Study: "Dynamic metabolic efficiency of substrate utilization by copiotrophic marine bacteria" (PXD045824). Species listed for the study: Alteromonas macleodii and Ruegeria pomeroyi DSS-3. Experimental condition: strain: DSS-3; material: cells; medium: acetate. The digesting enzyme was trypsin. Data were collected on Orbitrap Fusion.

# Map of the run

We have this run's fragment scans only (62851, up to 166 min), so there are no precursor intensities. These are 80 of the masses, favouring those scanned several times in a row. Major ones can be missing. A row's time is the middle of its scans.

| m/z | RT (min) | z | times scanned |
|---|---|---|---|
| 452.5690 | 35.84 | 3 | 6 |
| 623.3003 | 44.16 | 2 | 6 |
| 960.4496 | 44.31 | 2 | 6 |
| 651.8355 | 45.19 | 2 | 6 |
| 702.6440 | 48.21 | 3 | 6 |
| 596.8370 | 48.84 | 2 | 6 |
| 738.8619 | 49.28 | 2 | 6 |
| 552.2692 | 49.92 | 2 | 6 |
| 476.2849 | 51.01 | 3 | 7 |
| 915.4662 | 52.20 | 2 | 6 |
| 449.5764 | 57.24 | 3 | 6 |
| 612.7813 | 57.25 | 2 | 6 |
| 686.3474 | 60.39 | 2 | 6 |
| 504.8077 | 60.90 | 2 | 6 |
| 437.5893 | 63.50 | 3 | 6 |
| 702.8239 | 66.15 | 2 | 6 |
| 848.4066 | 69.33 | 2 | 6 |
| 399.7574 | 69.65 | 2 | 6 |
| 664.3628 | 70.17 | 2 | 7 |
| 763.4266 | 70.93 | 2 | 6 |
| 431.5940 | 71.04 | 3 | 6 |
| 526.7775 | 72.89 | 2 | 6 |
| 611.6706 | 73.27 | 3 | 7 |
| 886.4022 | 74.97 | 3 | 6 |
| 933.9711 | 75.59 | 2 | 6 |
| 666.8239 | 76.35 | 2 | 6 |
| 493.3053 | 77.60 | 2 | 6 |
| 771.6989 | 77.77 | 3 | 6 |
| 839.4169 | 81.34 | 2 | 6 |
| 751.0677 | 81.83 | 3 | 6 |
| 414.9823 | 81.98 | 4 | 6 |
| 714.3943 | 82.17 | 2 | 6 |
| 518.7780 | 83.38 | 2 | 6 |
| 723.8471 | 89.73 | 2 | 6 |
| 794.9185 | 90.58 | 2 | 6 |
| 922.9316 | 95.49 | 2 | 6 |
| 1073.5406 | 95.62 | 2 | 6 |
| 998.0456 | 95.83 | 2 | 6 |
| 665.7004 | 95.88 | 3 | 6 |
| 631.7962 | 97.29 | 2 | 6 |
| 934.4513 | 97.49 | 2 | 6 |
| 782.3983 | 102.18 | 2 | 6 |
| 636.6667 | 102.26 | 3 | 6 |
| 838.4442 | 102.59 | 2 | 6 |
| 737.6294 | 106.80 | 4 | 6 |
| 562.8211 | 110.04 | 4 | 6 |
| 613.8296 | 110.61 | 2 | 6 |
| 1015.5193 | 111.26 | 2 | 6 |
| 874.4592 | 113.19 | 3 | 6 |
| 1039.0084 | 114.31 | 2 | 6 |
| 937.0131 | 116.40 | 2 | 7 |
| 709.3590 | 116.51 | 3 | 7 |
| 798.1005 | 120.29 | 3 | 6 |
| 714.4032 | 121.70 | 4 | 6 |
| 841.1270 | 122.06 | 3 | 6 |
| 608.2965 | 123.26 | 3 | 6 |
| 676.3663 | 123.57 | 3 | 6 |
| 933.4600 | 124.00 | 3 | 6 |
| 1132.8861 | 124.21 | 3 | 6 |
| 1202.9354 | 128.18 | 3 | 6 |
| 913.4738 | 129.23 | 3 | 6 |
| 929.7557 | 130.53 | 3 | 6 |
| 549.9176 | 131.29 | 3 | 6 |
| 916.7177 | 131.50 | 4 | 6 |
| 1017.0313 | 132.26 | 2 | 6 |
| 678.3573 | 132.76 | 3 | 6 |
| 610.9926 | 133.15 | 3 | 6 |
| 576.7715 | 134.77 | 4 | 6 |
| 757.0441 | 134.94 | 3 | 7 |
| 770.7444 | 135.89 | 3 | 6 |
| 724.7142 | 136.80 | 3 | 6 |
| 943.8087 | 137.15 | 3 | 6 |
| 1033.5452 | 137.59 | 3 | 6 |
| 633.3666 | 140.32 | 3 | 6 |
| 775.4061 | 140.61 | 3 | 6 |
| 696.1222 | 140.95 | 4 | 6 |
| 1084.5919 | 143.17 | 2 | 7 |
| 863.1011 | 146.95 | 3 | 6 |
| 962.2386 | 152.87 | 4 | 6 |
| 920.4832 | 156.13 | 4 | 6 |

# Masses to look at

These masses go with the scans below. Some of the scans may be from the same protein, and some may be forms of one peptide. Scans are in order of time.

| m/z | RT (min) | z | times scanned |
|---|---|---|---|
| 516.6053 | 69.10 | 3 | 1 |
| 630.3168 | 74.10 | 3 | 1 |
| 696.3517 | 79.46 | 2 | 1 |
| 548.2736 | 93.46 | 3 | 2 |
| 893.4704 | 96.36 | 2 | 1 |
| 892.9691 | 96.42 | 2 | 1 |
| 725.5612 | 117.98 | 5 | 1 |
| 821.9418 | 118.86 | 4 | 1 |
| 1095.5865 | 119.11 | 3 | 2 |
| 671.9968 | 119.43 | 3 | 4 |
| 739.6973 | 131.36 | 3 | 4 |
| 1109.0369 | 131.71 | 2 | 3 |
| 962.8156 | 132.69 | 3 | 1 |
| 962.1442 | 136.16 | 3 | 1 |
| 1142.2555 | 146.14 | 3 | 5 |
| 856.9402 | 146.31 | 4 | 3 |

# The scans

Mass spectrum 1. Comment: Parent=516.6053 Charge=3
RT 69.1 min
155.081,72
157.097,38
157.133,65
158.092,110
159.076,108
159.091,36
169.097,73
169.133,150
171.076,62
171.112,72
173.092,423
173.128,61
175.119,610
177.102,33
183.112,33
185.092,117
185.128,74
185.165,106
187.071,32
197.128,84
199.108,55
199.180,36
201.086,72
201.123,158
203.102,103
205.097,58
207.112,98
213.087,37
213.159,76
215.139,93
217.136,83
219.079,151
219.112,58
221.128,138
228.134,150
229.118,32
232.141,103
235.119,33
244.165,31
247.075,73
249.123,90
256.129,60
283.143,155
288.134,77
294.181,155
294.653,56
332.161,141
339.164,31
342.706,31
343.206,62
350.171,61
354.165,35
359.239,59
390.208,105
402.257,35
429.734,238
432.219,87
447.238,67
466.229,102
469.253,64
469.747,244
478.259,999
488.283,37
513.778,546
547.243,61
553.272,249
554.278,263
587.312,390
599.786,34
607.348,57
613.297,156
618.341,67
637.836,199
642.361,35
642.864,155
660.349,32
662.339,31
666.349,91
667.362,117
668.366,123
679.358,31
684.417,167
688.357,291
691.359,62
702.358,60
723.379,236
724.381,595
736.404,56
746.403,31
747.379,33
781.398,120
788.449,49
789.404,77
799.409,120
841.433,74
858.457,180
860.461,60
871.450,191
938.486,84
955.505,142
Matched peaks:
mz,ion
175.119,y1
402.257,y3
662.339,y5
858.457,y7
429.734,y7++
955.505,y8
478.259,y8++
513.778,y9++
587.312,y10++
637.836,y11++
688.357,y12++
173.092,b2
158.092,y1-NH3
841.433,y7-NH3
938.486,y8-NH3
469.253,y8-H2O++
469.747,y8-NH3++
679.358,y12-H2O++
155.081,b2-H2O
256.129,b3-H2O
294.181,internal-PPV
332.161,internal-TTF-H2O
350.171,internal-TTF
Best match: TATTFAPPVMEARR, 0.99

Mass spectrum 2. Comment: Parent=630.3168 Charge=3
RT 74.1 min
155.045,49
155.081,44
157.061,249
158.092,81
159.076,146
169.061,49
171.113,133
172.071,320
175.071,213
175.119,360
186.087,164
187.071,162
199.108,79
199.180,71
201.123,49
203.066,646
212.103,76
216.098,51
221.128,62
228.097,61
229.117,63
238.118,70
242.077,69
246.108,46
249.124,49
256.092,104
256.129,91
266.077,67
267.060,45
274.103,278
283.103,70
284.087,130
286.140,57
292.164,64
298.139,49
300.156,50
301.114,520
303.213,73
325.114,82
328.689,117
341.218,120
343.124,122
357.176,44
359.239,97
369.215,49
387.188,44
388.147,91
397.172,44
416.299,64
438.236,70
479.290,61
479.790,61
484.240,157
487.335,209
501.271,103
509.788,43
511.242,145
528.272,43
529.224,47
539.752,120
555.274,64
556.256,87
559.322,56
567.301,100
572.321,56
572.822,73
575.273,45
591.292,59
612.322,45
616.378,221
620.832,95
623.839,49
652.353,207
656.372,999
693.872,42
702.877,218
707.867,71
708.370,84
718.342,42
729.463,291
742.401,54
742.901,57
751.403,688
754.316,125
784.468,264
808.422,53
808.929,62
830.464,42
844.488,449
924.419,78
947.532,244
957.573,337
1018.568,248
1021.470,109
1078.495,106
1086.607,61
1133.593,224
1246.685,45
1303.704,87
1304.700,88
Matched peaks:
mz,ion
175.119,y1
359.239,y3
559.322,y5
656.372,y6
328.689,y6++
784.468,y7
947.532,y8
1018.568,y9
509.788,y9++
1133.593,y10
567.301,y10++
1246.685,y11
623.839,y11++
1303.704,y12
652.353,y12++
702.877,y13++
751.403,y14++
808.422,y15++
203.066,b2
274.103,b3
388.147,b4
158.092,y1-NH3
501.271,y9-NH3++
693.872,y13-H2O++
742.401,y14-H2O++
256.092,b3-H2O
175.071,a2
246.108,a3
159.076,internal-TG
171.113,internal-GL
186.087,internal-AN
187.071,internal-DA
199.108,internal-PT
201.123,internal-LD-CO
212.103,internal-NP
229.117,internal-LD
238.118,internal-PTG-H2O
256.129,internal-PTG
286.140,internal-GLD
292.164,internal-YK
298.139,internal-PAE
300.156,internal-LDA
357.176,internal-GLDA
369.215,internal-PTGL
387.188,internal-TGLD
484.240,internal-PTGLD
555.274,internal-PTGLDA
742.901,y14-H2O++ iso1
808.929,y15++ iso1
1304.700,y12 iso1
Best match: SDANPTGLDAYKPAEIAR, 0.99
Probable second peptide in the scan: NGELDLEALKR, charge 2, m/z 629.34; its peaks: b2 172.071, b3 301.114, y2 303.213, y3 416.299, y4 487.335, b5 529.224, y5 616.378, y6 729.463, y7 844.488, y8 957.573, y9 1086.607

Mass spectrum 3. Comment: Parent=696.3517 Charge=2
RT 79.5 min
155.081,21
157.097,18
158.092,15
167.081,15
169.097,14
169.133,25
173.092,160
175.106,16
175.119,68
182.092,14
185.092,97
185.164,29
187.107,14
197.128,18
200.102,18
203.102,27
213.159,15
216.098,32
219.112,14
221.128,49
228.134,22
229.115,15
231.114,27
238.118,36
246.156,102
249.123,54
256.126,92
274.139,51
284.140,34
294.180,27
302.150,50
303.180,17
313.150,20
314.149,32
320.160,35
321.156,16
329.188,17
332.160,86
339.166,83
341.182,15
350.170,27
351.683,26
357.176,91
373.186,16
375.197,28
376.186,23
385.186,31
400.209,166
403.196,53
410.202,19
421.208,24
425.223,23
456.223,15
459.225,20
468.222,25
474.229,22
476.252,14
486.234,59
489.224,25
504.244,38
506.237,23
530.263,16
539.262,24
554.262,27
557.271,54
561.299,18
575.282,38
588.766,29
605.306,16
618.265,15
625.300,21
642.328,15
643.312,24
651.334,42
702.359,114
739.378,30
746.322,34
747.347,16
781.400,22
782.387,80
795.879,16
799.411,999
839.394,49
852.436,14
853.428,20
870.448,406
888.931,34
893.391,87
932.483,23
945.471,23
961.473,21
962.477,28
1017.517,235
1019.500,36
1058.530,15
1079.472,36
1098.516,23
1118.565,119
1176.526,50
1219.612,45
Relative to scan 1, this peptide measures about 156.11 Da lighter. The peaks in common include scan 1's b2 and y1. Moved by the same mass, divided by the ion's charge: scan 1's y3 to 246.156 (y2 here), y5 to 506.237 (y4 here), y7 to 702.359 (y6 here), y7++ to 351.683 (y6++ here), y8 to 799.411 (y7 here).
Matched peaks:
mz,ion
175.119,y1
246.156,y2
375.197,y3
506.237,y4
605.306,y5
702.359,y6
351.683,y6++
799.411,y7
400.209,y7++
870.448,y8
1118.565,y10
1219.612,y11
173.092,b2
274.139,b3
158.092,y1-NH3
781.400,y7-H2O
782.387,y7-NH3
852.436,y8-H2O
853.428,y8-NH3
155.081,b2-H2O
256.126,b3-H2O
357.176,b4-H2O
504.244,b5-H2O
575.282,b6-H2O
169.097,internal-AP
169.133,internal-PV-CO
175.106,internal-TT-CO
185.092,internal-TT-H2O
197.128,internal-PV
203.102,internal-TT
219.112,internal-FA
221.128,internal-TF-CO
231.114,internal-VM
249.123,internal-TF
294.180,internal-PPV
302.150,internal-TFA-H2O
320.160,internal-TFA
332.160,internal-TTF-H2O
350.170,internal-TTF
421.208,internal-ATTF
425.223,internal-PPVM
554.262,internal-PPVME
625.300,internal-PPVMEA
Best match: TATTFAPPVMEAR, 0.99

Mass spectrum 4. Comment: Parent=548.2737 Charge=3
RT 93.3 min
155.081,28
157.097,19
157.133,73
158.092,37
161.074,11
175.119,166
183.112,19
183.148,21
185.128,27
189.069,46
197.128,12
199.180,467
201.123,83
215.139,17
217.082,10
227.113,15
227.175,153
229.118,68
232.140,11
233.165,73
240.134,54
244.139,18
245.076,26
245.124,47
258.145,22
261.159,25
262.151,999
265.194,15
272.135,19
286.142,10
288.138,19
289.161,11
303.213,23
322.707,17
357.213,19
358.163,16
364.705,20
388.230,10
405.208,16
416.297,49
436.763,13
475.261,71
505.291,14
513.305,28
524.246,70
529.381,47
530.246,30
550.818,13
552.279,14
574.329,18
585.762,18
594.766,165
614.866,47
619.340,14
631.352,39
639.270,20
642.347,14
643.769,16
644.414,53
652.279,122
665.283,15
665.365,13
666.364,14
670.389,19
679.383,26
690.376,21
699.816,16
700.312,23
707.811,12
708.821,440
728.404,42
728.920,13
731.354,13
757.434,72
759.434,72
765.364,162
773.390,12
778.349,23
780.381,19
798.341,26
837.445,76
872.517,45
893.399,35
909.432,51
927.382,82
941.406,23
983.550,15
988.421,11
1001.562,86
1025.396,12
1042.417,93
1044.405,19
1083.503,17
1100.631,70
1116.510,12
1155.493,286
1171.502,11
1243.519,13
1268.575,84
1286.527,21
Matched peaks:
mz,ion
175.119,y1
262.151,y2
524.246,y4
639.270,y5
530.246,y8++
594.766,y9++
652.279,y10++
708.821,y11++
765.364,y12++
227.175,b2
158.092,y1-NH3
244.139,y2-H2O
245.124,y2-NH3
778.349,y6-NH3
941.406,y7-NH3
1171.502,y9-NH3
585.762,y9-H2O++
1286.527,y10-NH3
643.769,y10-NH3++
699.816,y11-H2O++
700.312,y11-NH3++
199.180,a2
201.123,internal-LD-CO
217.082,internal-DE-CO
229.118,internal-LD
245.076,internal-DE
272.135,internal-RD
358.163,internal-LDE
Best match: LLLDETYRDFDSR, 0.99

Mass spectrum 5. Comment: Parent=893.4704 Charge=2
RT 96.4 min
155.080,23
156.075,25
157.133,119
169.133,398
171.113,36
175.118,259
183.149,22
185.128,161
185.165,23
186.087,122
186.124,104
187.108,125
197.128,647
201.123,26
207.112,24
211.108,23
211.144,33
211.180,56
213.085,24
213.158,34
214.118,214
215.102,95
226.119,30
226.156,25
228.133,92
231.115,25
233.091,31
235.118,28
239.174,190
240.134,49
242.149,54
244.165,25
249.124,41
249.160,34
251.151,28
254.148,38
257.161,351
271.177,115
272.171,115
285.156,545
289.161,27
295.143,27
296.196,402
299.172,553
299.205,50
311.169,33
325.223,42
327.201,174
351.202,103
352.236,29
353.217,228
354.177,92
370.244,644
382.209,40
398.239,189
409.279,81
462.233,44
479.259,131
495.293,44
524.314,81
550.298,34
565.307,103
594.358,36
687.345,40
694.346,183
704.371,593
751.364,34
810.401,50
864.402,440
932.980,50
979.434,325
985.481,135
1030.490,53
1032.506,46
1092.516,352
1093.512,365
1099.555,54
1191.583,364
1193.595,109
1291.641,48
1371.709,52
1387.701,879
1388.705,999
Matched peaks:
mz,ion
351.202,y3
479.259,y4
550.298,y5
704.371,y7
864.402,y8
979.434,y9
1092.516,y10
1191.583,y11
1387.701,y13
694.346,y13++
185.128,b2
242.149,b3
299.172,b4
398.239,b5
495.293,b6
594.358,b7
462.233,y4-NH3
687.345,y7-NH3
157.133,a2
271.177,a4
370.244,a5
186.087,internal-AGG
214.118,internal-GGV
226.119,internal-PGA
254.148,internal-GVP
285.156,internal-AGGV
296.196,internal-VPV
311.169,internal-GGVP
353.217,internal-GVPV
354.177,internal-PGAQ
409.279,internal-PVVL
1093.512,y10 iso1
1388.705,y13 iso1
Best match: LAGGVPVVLDC[+57.0215]PGAQGFK at M+1, 0.99

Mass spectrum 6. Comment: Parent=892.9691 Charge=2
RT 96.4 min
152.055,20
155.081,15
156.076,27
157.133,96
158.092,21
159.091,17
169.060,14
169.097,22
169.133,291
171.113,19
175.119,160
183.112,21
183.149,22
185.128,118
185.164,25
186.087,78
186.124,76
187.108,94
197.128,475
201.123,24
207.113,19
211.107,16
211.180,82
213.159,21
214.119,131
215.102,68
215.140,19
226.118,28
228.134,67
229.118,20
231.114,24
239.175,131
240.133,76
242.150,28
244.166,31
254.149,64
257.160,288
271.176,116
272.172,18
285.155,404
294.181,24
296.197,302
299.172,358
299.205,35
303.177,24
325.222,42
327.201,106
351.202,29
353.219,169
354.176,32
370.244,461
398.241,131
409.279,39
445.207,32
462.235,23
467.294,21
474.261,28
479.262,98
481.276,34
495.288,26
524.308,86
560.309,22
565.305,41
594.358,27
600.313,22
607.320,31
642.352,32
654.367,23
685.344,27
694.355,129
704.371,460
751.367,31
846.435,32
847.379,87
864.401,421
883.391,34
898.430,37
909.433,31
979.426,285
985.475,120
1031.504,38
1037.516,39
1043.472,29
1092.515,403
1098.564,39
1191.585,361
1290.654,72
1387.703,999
Matched peaks:
mz,ion
294.181,y2
351.202,y3
479.262,y4
607.320,y6
704.371,y7
864.401,y8
979.426,y9
1092.515,y10
1191.585,y11
1290.654,y12
1387.703,y13
694.355,y13++
185.128,b2
242.150,b3
299.172,b4
398.241,b5
495.288,b6
594.358,b7
462.235,y4-NH3
847.379,y8-NH3
685.344,y13-H2O++
157.133,a2
271.176,a4
370.244,a5
467.294,a6
155.081,internal-PG
158.092,internal-QG-CO
169.133,internal-VP-CO
185.164,internal-VL-CO
186.087,internal-QG
197.128,internal-VP
201.123,internal-LD-CO
213.159,internal-VL
214.119,internal-GGV
226.118,internal-PGA
229.118,internal-LD
254.149,internal-GVP
285.155,internal-AGGV
296.197,internal-VPV
353.219,internal-GVPV
354.176,internal-PGAQ
409.279,internal-PVVL
524.308,internal-PVVLD
Best match: LAGGVPVVLDC[+57.0215]PGAQGFK, 0.99

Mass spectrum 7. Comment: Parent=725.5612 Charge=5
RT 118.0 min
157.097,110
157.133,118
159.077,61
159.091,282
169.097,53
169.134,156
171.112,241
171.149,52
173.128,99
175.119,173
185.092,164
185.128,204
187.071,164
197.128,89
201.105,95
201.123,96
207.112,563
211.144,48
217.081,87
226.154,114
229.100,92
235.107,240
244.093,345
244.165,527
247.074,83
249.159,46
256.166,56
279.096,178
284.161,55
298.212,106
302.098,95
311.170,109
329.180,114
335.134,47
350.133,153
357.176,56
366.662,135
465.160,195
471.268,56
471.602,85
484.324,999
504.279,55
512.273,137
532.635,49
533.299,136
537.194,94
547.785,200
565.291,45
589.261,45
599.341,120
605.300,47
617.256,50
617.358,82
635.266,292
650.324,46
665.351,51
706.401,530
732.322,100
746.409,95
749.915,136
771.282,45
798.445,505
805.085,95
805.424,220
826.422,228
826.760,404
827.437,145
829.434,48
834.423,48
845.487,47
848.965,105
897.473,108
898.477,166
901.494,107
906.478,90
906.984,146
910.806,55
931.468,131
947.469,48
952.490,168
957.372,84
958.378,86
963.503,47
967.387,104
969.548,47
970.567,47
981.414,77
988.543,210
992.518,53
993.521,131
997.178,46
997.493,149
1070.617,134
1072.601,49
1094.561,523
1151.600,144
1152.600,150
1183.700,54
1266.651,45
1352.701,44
Matched peaks: no assignments
Best match: unassigned

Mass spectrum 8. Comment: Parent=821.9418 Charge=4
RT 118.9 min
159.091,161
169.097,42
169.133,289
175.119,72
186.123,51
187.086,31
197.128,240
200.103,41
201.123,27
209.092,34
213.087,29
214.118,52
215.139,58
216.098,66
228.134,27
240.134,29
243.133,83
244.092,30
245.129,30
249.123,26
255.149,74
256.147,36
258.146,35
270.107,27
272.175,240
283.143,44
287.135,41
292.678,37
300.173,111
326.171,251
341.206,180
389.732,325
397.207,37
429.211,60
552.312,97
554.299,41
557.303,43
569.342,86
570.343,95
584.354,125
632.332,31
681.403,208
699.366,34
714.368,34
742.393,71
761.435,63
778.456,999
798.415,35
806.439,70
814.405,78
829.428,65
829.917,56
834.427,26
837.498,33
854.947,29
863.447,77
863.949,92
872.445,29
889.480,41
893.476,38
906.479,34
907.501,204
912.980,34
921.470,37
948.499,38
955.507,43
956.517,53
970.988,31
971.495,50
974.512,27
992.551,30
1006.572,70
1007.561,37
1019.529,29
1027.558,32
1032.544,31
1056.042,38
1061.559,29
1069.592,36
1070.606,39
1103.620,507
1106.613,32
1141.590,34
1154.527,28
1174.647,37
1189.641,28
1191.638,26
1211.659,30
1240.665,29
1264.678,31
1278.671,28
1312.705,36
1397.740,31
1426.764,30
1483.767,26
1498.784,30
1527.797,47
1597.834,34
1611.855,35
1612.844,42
Matched peaks:
mz,ion
175.119,y1
584.354,y5
292.678,y5++
681.403,y6
341.206,y6++
778.456,y7
389.732,y7++
907.501,y8
1006.572,y9
1103.620,y10
552.312,y10++
1174.647,y11
300.173,b2
429.211,b3
1498.784,b13
1611.855,b14
806.439,b14++
863.447,b15++
912.980,b16++
956.517,b17++
1056.042,b19++
1189.641,b22++
761.435,y7-NH3
889.480,y8-H2O
854.947,b15-NH3++
272.175,a2
169.097,internal-AP
169.133,internal-PV-CO
186.123,internal-NV-CO
197.128,internal-PV
200.103,internal-QA
201.123,internal-VT
213.087,internal-PD
214.118,internal-NV
215.139,internal-LE-CO
216.098,internal-SQ
228.134,internal-IN
240.134,internal-AAP
243.133,internal-LE
249.123,internal-TF
258.146,internal-GVT
287.135,internal-SQA
326.171,internal-PVE
397.207,internal-APVE
159.091,Imm-W
863.949,b15++ iso1
Best match: WLEGVTFSPDRPLINVSQAAPVEPPPQALR, 0.99

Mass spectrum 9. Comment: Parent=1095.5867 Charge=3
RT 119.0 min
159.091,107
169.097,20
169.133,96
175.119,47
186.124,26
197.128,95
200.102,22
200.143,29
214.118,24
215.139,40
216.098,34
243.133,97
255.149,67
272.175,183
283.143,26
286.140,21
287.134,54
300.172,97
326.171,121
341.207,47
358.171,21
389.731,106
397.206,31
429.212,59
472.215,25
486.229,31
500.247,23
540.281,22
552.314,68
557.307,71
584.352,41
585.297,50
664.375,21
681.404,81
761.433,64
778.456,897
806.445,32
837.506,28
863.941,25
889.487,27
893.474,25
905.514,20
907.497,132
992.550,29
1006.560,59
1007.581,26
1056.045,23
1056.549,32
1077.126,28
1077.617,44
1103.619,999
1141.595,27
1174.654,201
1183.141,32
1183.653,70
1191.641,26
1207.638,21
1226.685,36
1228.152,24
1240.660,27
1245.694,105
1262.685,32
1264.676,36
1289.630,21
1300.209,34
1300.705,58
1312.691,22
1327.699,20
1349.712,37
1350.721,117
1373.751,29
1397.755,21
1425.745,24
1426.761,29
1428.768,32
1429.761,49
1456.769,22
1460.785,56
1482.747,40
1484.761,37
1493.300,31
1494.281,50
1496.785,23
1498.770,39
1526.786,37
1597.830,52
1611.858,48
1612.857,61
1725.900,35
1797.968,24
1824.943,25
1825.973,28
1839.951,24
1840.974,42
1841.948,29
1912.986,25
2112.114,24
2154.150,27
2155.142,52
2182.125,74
Same neutral mass as scan 8, in a different charge state and at about the same time. Recurring here: that scan's y6++, y7, y7++, y8, y9, y10, y10++ and y11.
Matched peaks:
mz,ion
175.119,y1
584.352,y5
681.404,y6
341.207,y6++
778.456,y7
389.731,y7++
907.497,y8
1006.560,y9
1103.619,y10
552.314,y10++
1174.654,y11
1245.694,y12
1373.751,y13
1460.785,y14
1077.126,y20++
1183.141,y22++
1226.685,y23++
1300.209,y24++
1350.721,y25++
1428.768,y27++
1493.300,y28++
300.172,b2
429.212,b3
486.229,b4
585.297,b5
1498.770,b13
1611.858,b14
806.445,b14++
1725.900,b15
1824.943,b16
1056.045,b19++
2182.125,b20
664.375,y6-NH3
761.433,y7-NH3
889.487,y8-H2O
1484.761,y28-NH3++
272.175,a2
557.307,a5
169.097,internal-AP
169.133,internal-PV-CO
186.124,internal-NV-CO
197.128,internal-PV
200.102,internal-QA
214.118,internal-NV
215.139,internal-LE-CO
216.098,internal-SQ
243.133,internal-LE
286.140,internal-EGV
287.134,internal-SQA
326.171,internal-PVE
358.171,internal-SQAA
397.206,internal-APVE
159.091,Imm-W
1056.549,b19++ iso1
1183.653,y22++ iso1
1300.705,y24++ iso1
1612.857,b14 iso1
Best match: WLEGVTFSPDRPLINVSQAAPVEPPPQALR, 0.99

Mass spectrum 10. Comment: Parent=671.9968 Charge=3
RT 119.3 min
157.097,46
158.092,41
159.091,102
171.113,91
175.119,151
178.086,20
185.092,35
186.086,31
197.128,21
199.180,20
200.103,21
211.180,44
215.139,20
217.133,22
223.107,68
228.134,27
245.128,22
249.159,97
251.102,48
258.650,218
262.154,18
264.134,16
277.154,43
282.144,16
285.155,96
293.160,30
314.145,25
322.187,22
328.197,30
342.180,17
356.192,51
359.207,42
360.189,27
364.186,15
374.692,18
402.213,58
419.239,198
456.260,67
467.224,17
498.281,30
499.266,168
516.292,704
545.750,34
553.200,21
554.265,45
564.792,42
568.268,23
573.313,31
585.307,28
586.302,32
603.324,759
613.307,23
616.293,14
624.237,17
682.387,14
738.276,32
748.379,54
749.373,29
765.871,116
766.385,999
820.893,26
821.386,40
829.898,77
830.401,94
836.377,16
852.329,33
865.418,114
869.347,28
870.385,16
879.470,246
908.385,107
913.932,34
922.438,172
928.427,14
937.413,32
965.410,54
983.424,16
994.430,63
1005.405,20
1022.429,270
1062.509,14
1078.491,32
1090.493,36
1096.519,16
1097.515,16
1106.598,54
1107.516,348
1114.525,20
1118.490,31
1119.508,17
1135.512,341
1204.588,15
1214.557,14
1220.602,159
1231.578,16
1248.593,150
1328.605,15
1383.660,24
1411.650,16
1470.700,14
Matched peaks: no assignments
Best match: no confident match

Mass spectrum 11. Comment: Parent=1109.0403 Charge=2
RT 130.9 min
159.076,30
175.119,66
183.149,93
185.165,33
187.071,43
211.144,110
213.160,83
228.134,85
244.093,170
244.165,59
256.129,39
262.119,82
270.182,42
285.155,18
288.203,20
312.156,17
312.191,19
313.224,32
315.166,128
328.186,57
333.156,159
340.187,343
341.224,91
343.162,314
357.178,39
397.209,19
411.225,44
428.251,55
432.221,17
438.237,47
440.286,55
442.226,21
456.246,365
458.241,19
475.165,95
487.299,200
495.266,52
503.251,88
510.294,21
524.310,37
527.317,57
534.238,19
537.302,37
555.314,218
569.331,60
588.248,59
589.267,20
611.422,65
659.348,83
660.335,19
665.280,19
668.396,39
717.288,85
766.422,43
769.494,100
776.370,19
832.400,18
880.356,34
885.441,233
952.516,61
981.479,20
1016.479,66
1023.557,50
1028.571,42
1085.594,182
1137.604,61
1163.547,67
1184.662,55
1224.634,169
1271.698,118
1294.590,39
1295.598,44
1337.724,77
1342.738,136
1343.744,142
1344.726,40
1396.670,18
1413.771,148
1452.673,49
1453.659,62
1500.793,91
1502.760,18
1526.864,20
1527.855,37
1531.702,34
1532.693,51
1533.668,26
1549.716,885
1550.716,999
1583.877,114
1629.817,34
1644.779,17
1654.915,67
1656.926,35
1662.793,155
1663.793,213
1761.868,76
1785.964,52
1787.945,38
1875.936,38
Matched peaks:
mz,ion
175.119,y1
187.071,b2
244.093,b3
343.162,b4
456.246,b5
555.314,b6
668.396,b7
438.237,b5-H2O
537.302,b6-H2O
159.076,a2
315.166,a4
428.251,a5
527.317,a6
Best match: DAGVLVLPGTM[+15.9949]FMPEGDPAGAR, 0.60; else DAGVLVLPGTMFM[+15.9949]PEGDPAGAR, 0.30

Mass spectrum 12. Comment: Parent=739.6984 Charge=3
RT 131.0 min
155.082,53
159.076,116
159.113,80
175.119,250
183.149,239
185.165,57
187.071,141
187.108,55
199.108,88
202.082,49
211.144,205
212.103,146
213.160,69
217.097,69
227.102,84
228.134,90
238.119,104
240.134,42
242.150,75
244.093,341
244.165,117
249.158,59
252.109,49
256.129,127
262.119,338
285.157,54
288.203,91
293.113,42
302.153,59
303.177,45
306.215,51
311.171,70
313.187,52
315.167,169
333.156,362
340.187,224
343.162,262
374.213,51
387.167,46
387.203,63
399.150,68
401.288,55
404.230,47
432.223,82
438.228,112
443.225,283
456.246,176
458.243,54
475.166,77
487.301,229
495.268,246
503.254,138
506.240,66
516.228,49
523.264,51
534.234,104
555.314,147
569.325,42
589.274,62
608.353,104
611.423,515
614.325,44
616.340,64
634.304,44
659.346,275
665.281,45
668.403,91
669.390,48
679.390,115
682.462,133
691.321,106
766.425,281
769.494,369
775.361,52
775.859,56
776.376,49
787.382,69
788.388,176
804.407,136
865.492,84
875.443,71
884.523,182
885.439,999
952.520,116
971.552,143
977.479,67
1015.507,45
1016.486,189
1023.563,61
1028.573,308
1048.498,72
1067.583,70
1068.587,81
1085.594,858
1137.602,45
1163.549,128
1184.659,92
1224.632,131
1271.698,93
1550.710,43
Matched peaks:
mz,ion
175.119,y1
303.177,y3
374.213,y4
487.301,y5
659.346,y7
788.388,y8
885.439,y9
443.225,y9++
1016.486,y10
1163.549,y11
775.361,y15++
187.071,b2
244.093,b3
343.162,b4
456.246,b5
555.314,b6
668.403,b7
159.076,a2
315.167,a4
228.134,internal-AGV
238.119,internal-PGT-H2O
242.150,internal-LAG
256.129,internal-PGT
313.187,internal-LAGA
387.167,internal-PGTM
399.150,internal-PEGD
534.234,internal-PGTMF
665.281,internal-PGTMFM
775.859,y15++ iso1
Best match: DAGVLVLPGTMFMPEGDLAGAR, 0.90
Probable second peptide in the scan: FNAVMAGLAASVGGSDSAPLLLR, charge 3, m/z 739.73; its peaks: b2 262.119, y2 288.203, b3 333.156, y3 401.288, b4 432.223, y5 611.423, b6 634.304, y6 682.462, b7 691.321, y7 769.494, b8 804.407, b9 875.443, y8 884.523, y9 971.552, y10 1028.573, y11 1085.594, y12 1184.659, y13 1271.698

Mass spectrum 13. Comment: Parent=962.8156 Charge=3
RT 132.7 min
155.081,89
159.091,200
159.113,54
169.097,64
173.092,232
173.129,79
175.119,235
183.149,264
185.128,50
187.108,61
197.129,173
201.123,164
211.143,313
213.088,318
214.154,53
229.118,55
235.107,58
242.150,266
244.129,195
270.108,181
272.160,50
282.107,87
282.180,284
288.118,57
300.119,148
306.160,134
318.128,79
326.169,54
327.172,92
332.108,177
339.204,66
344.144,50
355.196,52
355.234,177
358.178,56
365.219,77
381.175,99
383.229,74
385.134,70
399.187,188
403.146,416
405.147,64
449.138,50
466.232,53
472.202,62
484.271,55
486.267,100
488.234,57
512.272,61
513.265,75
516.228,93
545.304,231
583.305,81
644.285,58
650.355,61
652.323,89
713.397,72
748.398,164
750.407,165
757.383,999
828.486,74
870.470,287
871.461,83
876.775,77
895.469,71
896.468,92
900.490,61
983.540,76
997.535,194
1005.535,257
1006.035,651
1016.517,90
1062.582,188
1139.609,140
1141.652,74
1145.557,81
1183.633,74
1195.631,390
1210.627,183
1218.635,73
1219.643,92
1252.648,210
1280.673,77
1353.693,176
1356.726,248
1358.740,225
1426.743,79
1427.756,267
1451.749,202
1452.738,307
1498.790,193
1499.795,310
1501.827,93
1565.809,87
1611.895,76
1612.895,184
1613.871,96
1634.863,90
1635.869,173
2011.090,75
Matched peaks:
mz,ion
175.119,y1
545.304,y5
757.383,y7
870.470,y8
983.540,y9
1195.631,y11
1252.648,y12
1353.693,y13
1634.863,y16
318.128,b2
300.119,b2-H2O
270.108,internal-GPD
272.160,internal-VTA
282.180,internal-PLA
326.169,internal-PDL
344.144,internal-DVE
383.229,internal-PLAT
159.091,Imm-W
1635.869,y16 iso1
Best match: MWLDM[+15.9949]EGVTAVPLATGPDLLPDVEAAR at M+3, 0.85

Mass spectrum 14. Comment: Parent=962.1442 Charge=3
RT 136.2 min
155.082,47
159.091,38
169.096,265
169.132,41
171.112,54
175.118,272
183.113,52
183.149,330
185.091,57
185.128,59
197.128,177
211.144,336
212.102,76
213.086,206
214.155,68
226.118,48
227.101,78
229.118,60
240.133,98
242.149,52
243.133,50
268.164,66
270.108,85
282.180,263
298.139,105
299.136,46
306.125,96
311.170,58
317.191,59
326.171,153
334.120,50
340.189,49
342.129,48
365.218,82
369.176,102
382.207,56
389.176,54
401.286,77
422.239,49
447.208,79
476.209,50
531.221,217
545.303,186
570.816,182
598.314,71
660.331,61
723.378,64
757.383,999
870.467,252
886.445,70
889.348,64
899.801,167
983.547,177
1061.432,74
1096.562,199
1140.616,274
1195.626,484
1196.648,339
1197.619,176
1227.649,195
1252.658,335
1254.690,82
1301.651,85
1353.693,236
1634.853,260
Matched peaks:
mz,ion
175.118,y1
317.191,y3
545.303,y5
660.331,y6
757.383,y7
870.467,y8
983.547,y9
1195.626,y11
598.314,y11++
1252.658,y12
1353.693,y13
1634.853,y16
334.120,b2
447.208,b3
1061.432,b9-H2O
306.125,a2
268.164,internal-AVP
270.108,internal-GPD
282.180,internal-PLA
326.171,internal-PDL
159.091,Imm-W
Best match: M[+15.9949]WLDMEGVTAVPLATGPDLLPDVEAAR at M+1, 0.95

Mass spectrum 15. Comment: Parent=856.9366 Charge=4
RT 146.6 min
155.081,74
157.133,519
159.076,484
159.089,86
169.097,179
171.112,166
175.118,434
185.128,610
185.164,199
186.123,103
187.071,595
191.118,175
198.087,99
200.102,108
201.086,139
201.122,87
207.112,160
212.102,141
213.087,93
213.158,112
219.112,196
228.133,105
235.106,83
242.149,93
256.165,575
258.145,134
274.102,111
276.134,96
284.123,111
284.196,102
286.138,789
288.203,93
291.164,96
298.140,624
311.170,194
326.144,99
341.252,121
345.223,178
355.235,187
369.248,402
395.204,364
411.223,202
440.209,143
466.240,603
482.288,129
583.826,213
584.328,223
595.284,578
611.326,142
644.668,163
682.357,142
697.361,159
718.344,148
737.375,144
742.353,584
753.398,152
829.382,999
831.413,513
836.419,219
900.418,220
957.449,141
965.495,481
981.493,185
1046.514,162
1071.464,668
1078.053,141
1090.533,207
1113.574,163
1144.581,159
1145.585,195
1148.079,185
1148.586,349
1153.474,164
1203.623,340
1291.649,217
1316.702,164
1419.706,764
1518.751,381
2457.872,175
Matched peaks:
mz,ion
175.118,y1
288.203,y2
345.223,y3
482.288,y4
611.326,y5
682.357,y6
753.398,y7
981.493,y9
1144.581,y10
1291.649,y11
1419.706,y13
1518.751,y14
1046.514,y19++
185.128,b2
256.165,b3
369.248,b4
1316.702,b14-NH3
157.133,a2
341.252,a4
212.102,internal-PGG
228.133,internal-VGA
276.134,internal-GAF
284.196,internal-ALV
286.138,internal-GVE
298.140,internal-PAE
311.170,internal-PGGV
326.144,internal-PNN
411.223,internal-PAEL
1145.585,y10 iso1
Best match: AIALVTPNNPGGVEYPAELVGAFYDLAAEHGLR, 0.90

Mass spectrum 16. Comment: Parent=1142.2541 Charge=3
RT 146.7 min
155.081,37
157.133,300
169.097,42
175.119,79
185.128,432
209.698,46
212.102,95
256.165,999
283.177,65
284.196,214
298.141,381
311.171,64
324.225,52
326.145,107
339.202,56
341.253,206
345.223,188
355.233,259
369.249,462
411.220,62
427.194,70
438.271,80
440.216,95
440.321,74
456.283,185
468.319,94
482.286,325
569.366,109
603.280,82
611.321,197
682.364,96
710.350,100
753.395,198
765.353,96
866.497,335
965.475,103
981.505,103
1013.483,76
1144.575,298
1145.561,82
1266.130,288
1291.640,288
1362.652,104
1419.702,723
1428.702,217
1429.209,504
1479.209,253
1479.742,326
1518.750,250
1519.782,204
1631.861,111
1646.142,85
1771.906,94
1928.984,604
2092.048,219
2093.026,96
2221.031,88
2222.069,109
Same neutral mass as scan 15, at another charge and at about the same time. The peaks in common include scan 15's y5, y6, y7, y9, y10, y11, y13 and y14.
Matched peaks:
mz,ion
175.119,y1
345.223,y3
482.286,y4
611.321,y5
682.364,y6
753.395,y7
981.505,y9
1144.575,y10
1291.640,y11
1419.702,y13
710.350,y13++
1518.750,y14
1631.861,y15
1928.984,y18
2092.048,y19
1266.130,y24++
1428.702,y27++
1479.209,y28++
185.128,b2
256.165,b3
369.249,b4
468.319,b5
569.366,b6
1479.742,b15-NH3
157.133,a2
341.253,a4
440.321,a5
155.081,internal-PG
169.097,internal-PA
212.102,internal-PN
284.196,internal-ALV
298.141,internal-PAE
311.171,internal-PGGV
326.145,internal-PNN
411.220,internal-PAEL
427.194,internal-TPNN
440.216,internal-PGGVE
603.280,internal-PGGVEY
1429.209,y27++ iso1
Best match: AIALVTPNNPGGVEYPAELVGAFYDLAAEHGLR, 0.99

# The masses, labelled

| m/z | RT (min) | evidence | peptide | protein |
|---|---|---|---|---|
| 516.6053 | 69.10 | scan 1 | TATTFAPPVMEARR | aspartate transaminase (Q5LRI4) |
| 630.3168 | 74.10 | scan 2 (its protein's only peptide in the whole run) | SDANPTGLDAYKPAEIAR | Transporter, formate/nitrate family (Q5LW76) (rests on one peptide) |
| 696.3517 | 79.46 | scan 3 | TATTFAPPVMEAR | aspartate transaminase (Q5LRI4) |
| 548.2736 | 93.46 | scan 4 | LLLDETYRDFDSR | aspartate transaminase (Q5LRI4) |
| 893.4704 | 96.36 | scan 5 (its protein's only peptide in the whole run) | LAGGVPVVLDC[+57.0215]PGAQGFK at M+1 | aspC-1 (rests on one peptide) |
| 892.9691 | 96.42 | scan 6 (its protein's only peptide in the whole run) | LAGGVPVVLDC[+57.0215]PGAQGFK | aspC-1 (rests on one peptide) |
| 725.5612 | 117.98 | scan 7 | not assigned | - |
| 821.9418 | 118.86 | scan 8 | WLEGVTFSPDRPLINVSQAAPVEPPPQALR | aspartate transaminase (Q5LRI4) |
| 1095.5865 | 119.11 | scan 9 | WLEGVTFSPDRPLINVSQAAPVEPPPQALR | aspartate transaminase (Q5LRI4) |
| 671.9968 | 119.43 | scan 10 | not assigned | - |
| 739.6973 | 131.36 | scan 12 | DAGVLVLPGTMFMPEGDLAGAR | aspartate transaminase (Q5LRI4) |
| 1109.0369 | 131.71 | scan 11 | DAGVLVLPGTM[+15.9949]FMPEGDPAGAR (site uncertain) | a variant or close relative of aspartate transaminase (Q5LRI4) |
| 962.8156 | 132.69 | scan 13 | MWLDM[+15.9949]EGVTAVPLATGPDLLPDVEAAR at M+3 | aspartate transaminase (Q5LRI4) |
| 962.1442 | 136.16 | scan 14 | M[+15.9949]WLDMEGVTAVPLATGPDLLPDVEAAR at M+1 | aspartate transaminase (Q5LRI4) |
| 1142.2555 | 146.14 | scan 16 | AIALVTPNNPGGVEYPAELVGAFYDLAAEHGLR | aspartate transaminase (Q5LRI4) |
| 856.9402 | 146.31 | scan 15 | AIALVTPNNPGGVEYPAELVGAFYDLAAEHGLR | aspartate transaminase (Q5LRI4) |

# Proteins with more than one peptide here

- Scans 1, 3, 4, 8, 9, 11, 12, 13, 14, 15 and 16: 8 peptides of aspartate transaminase (SPO2144, Q5LRI4) or of its close relatives.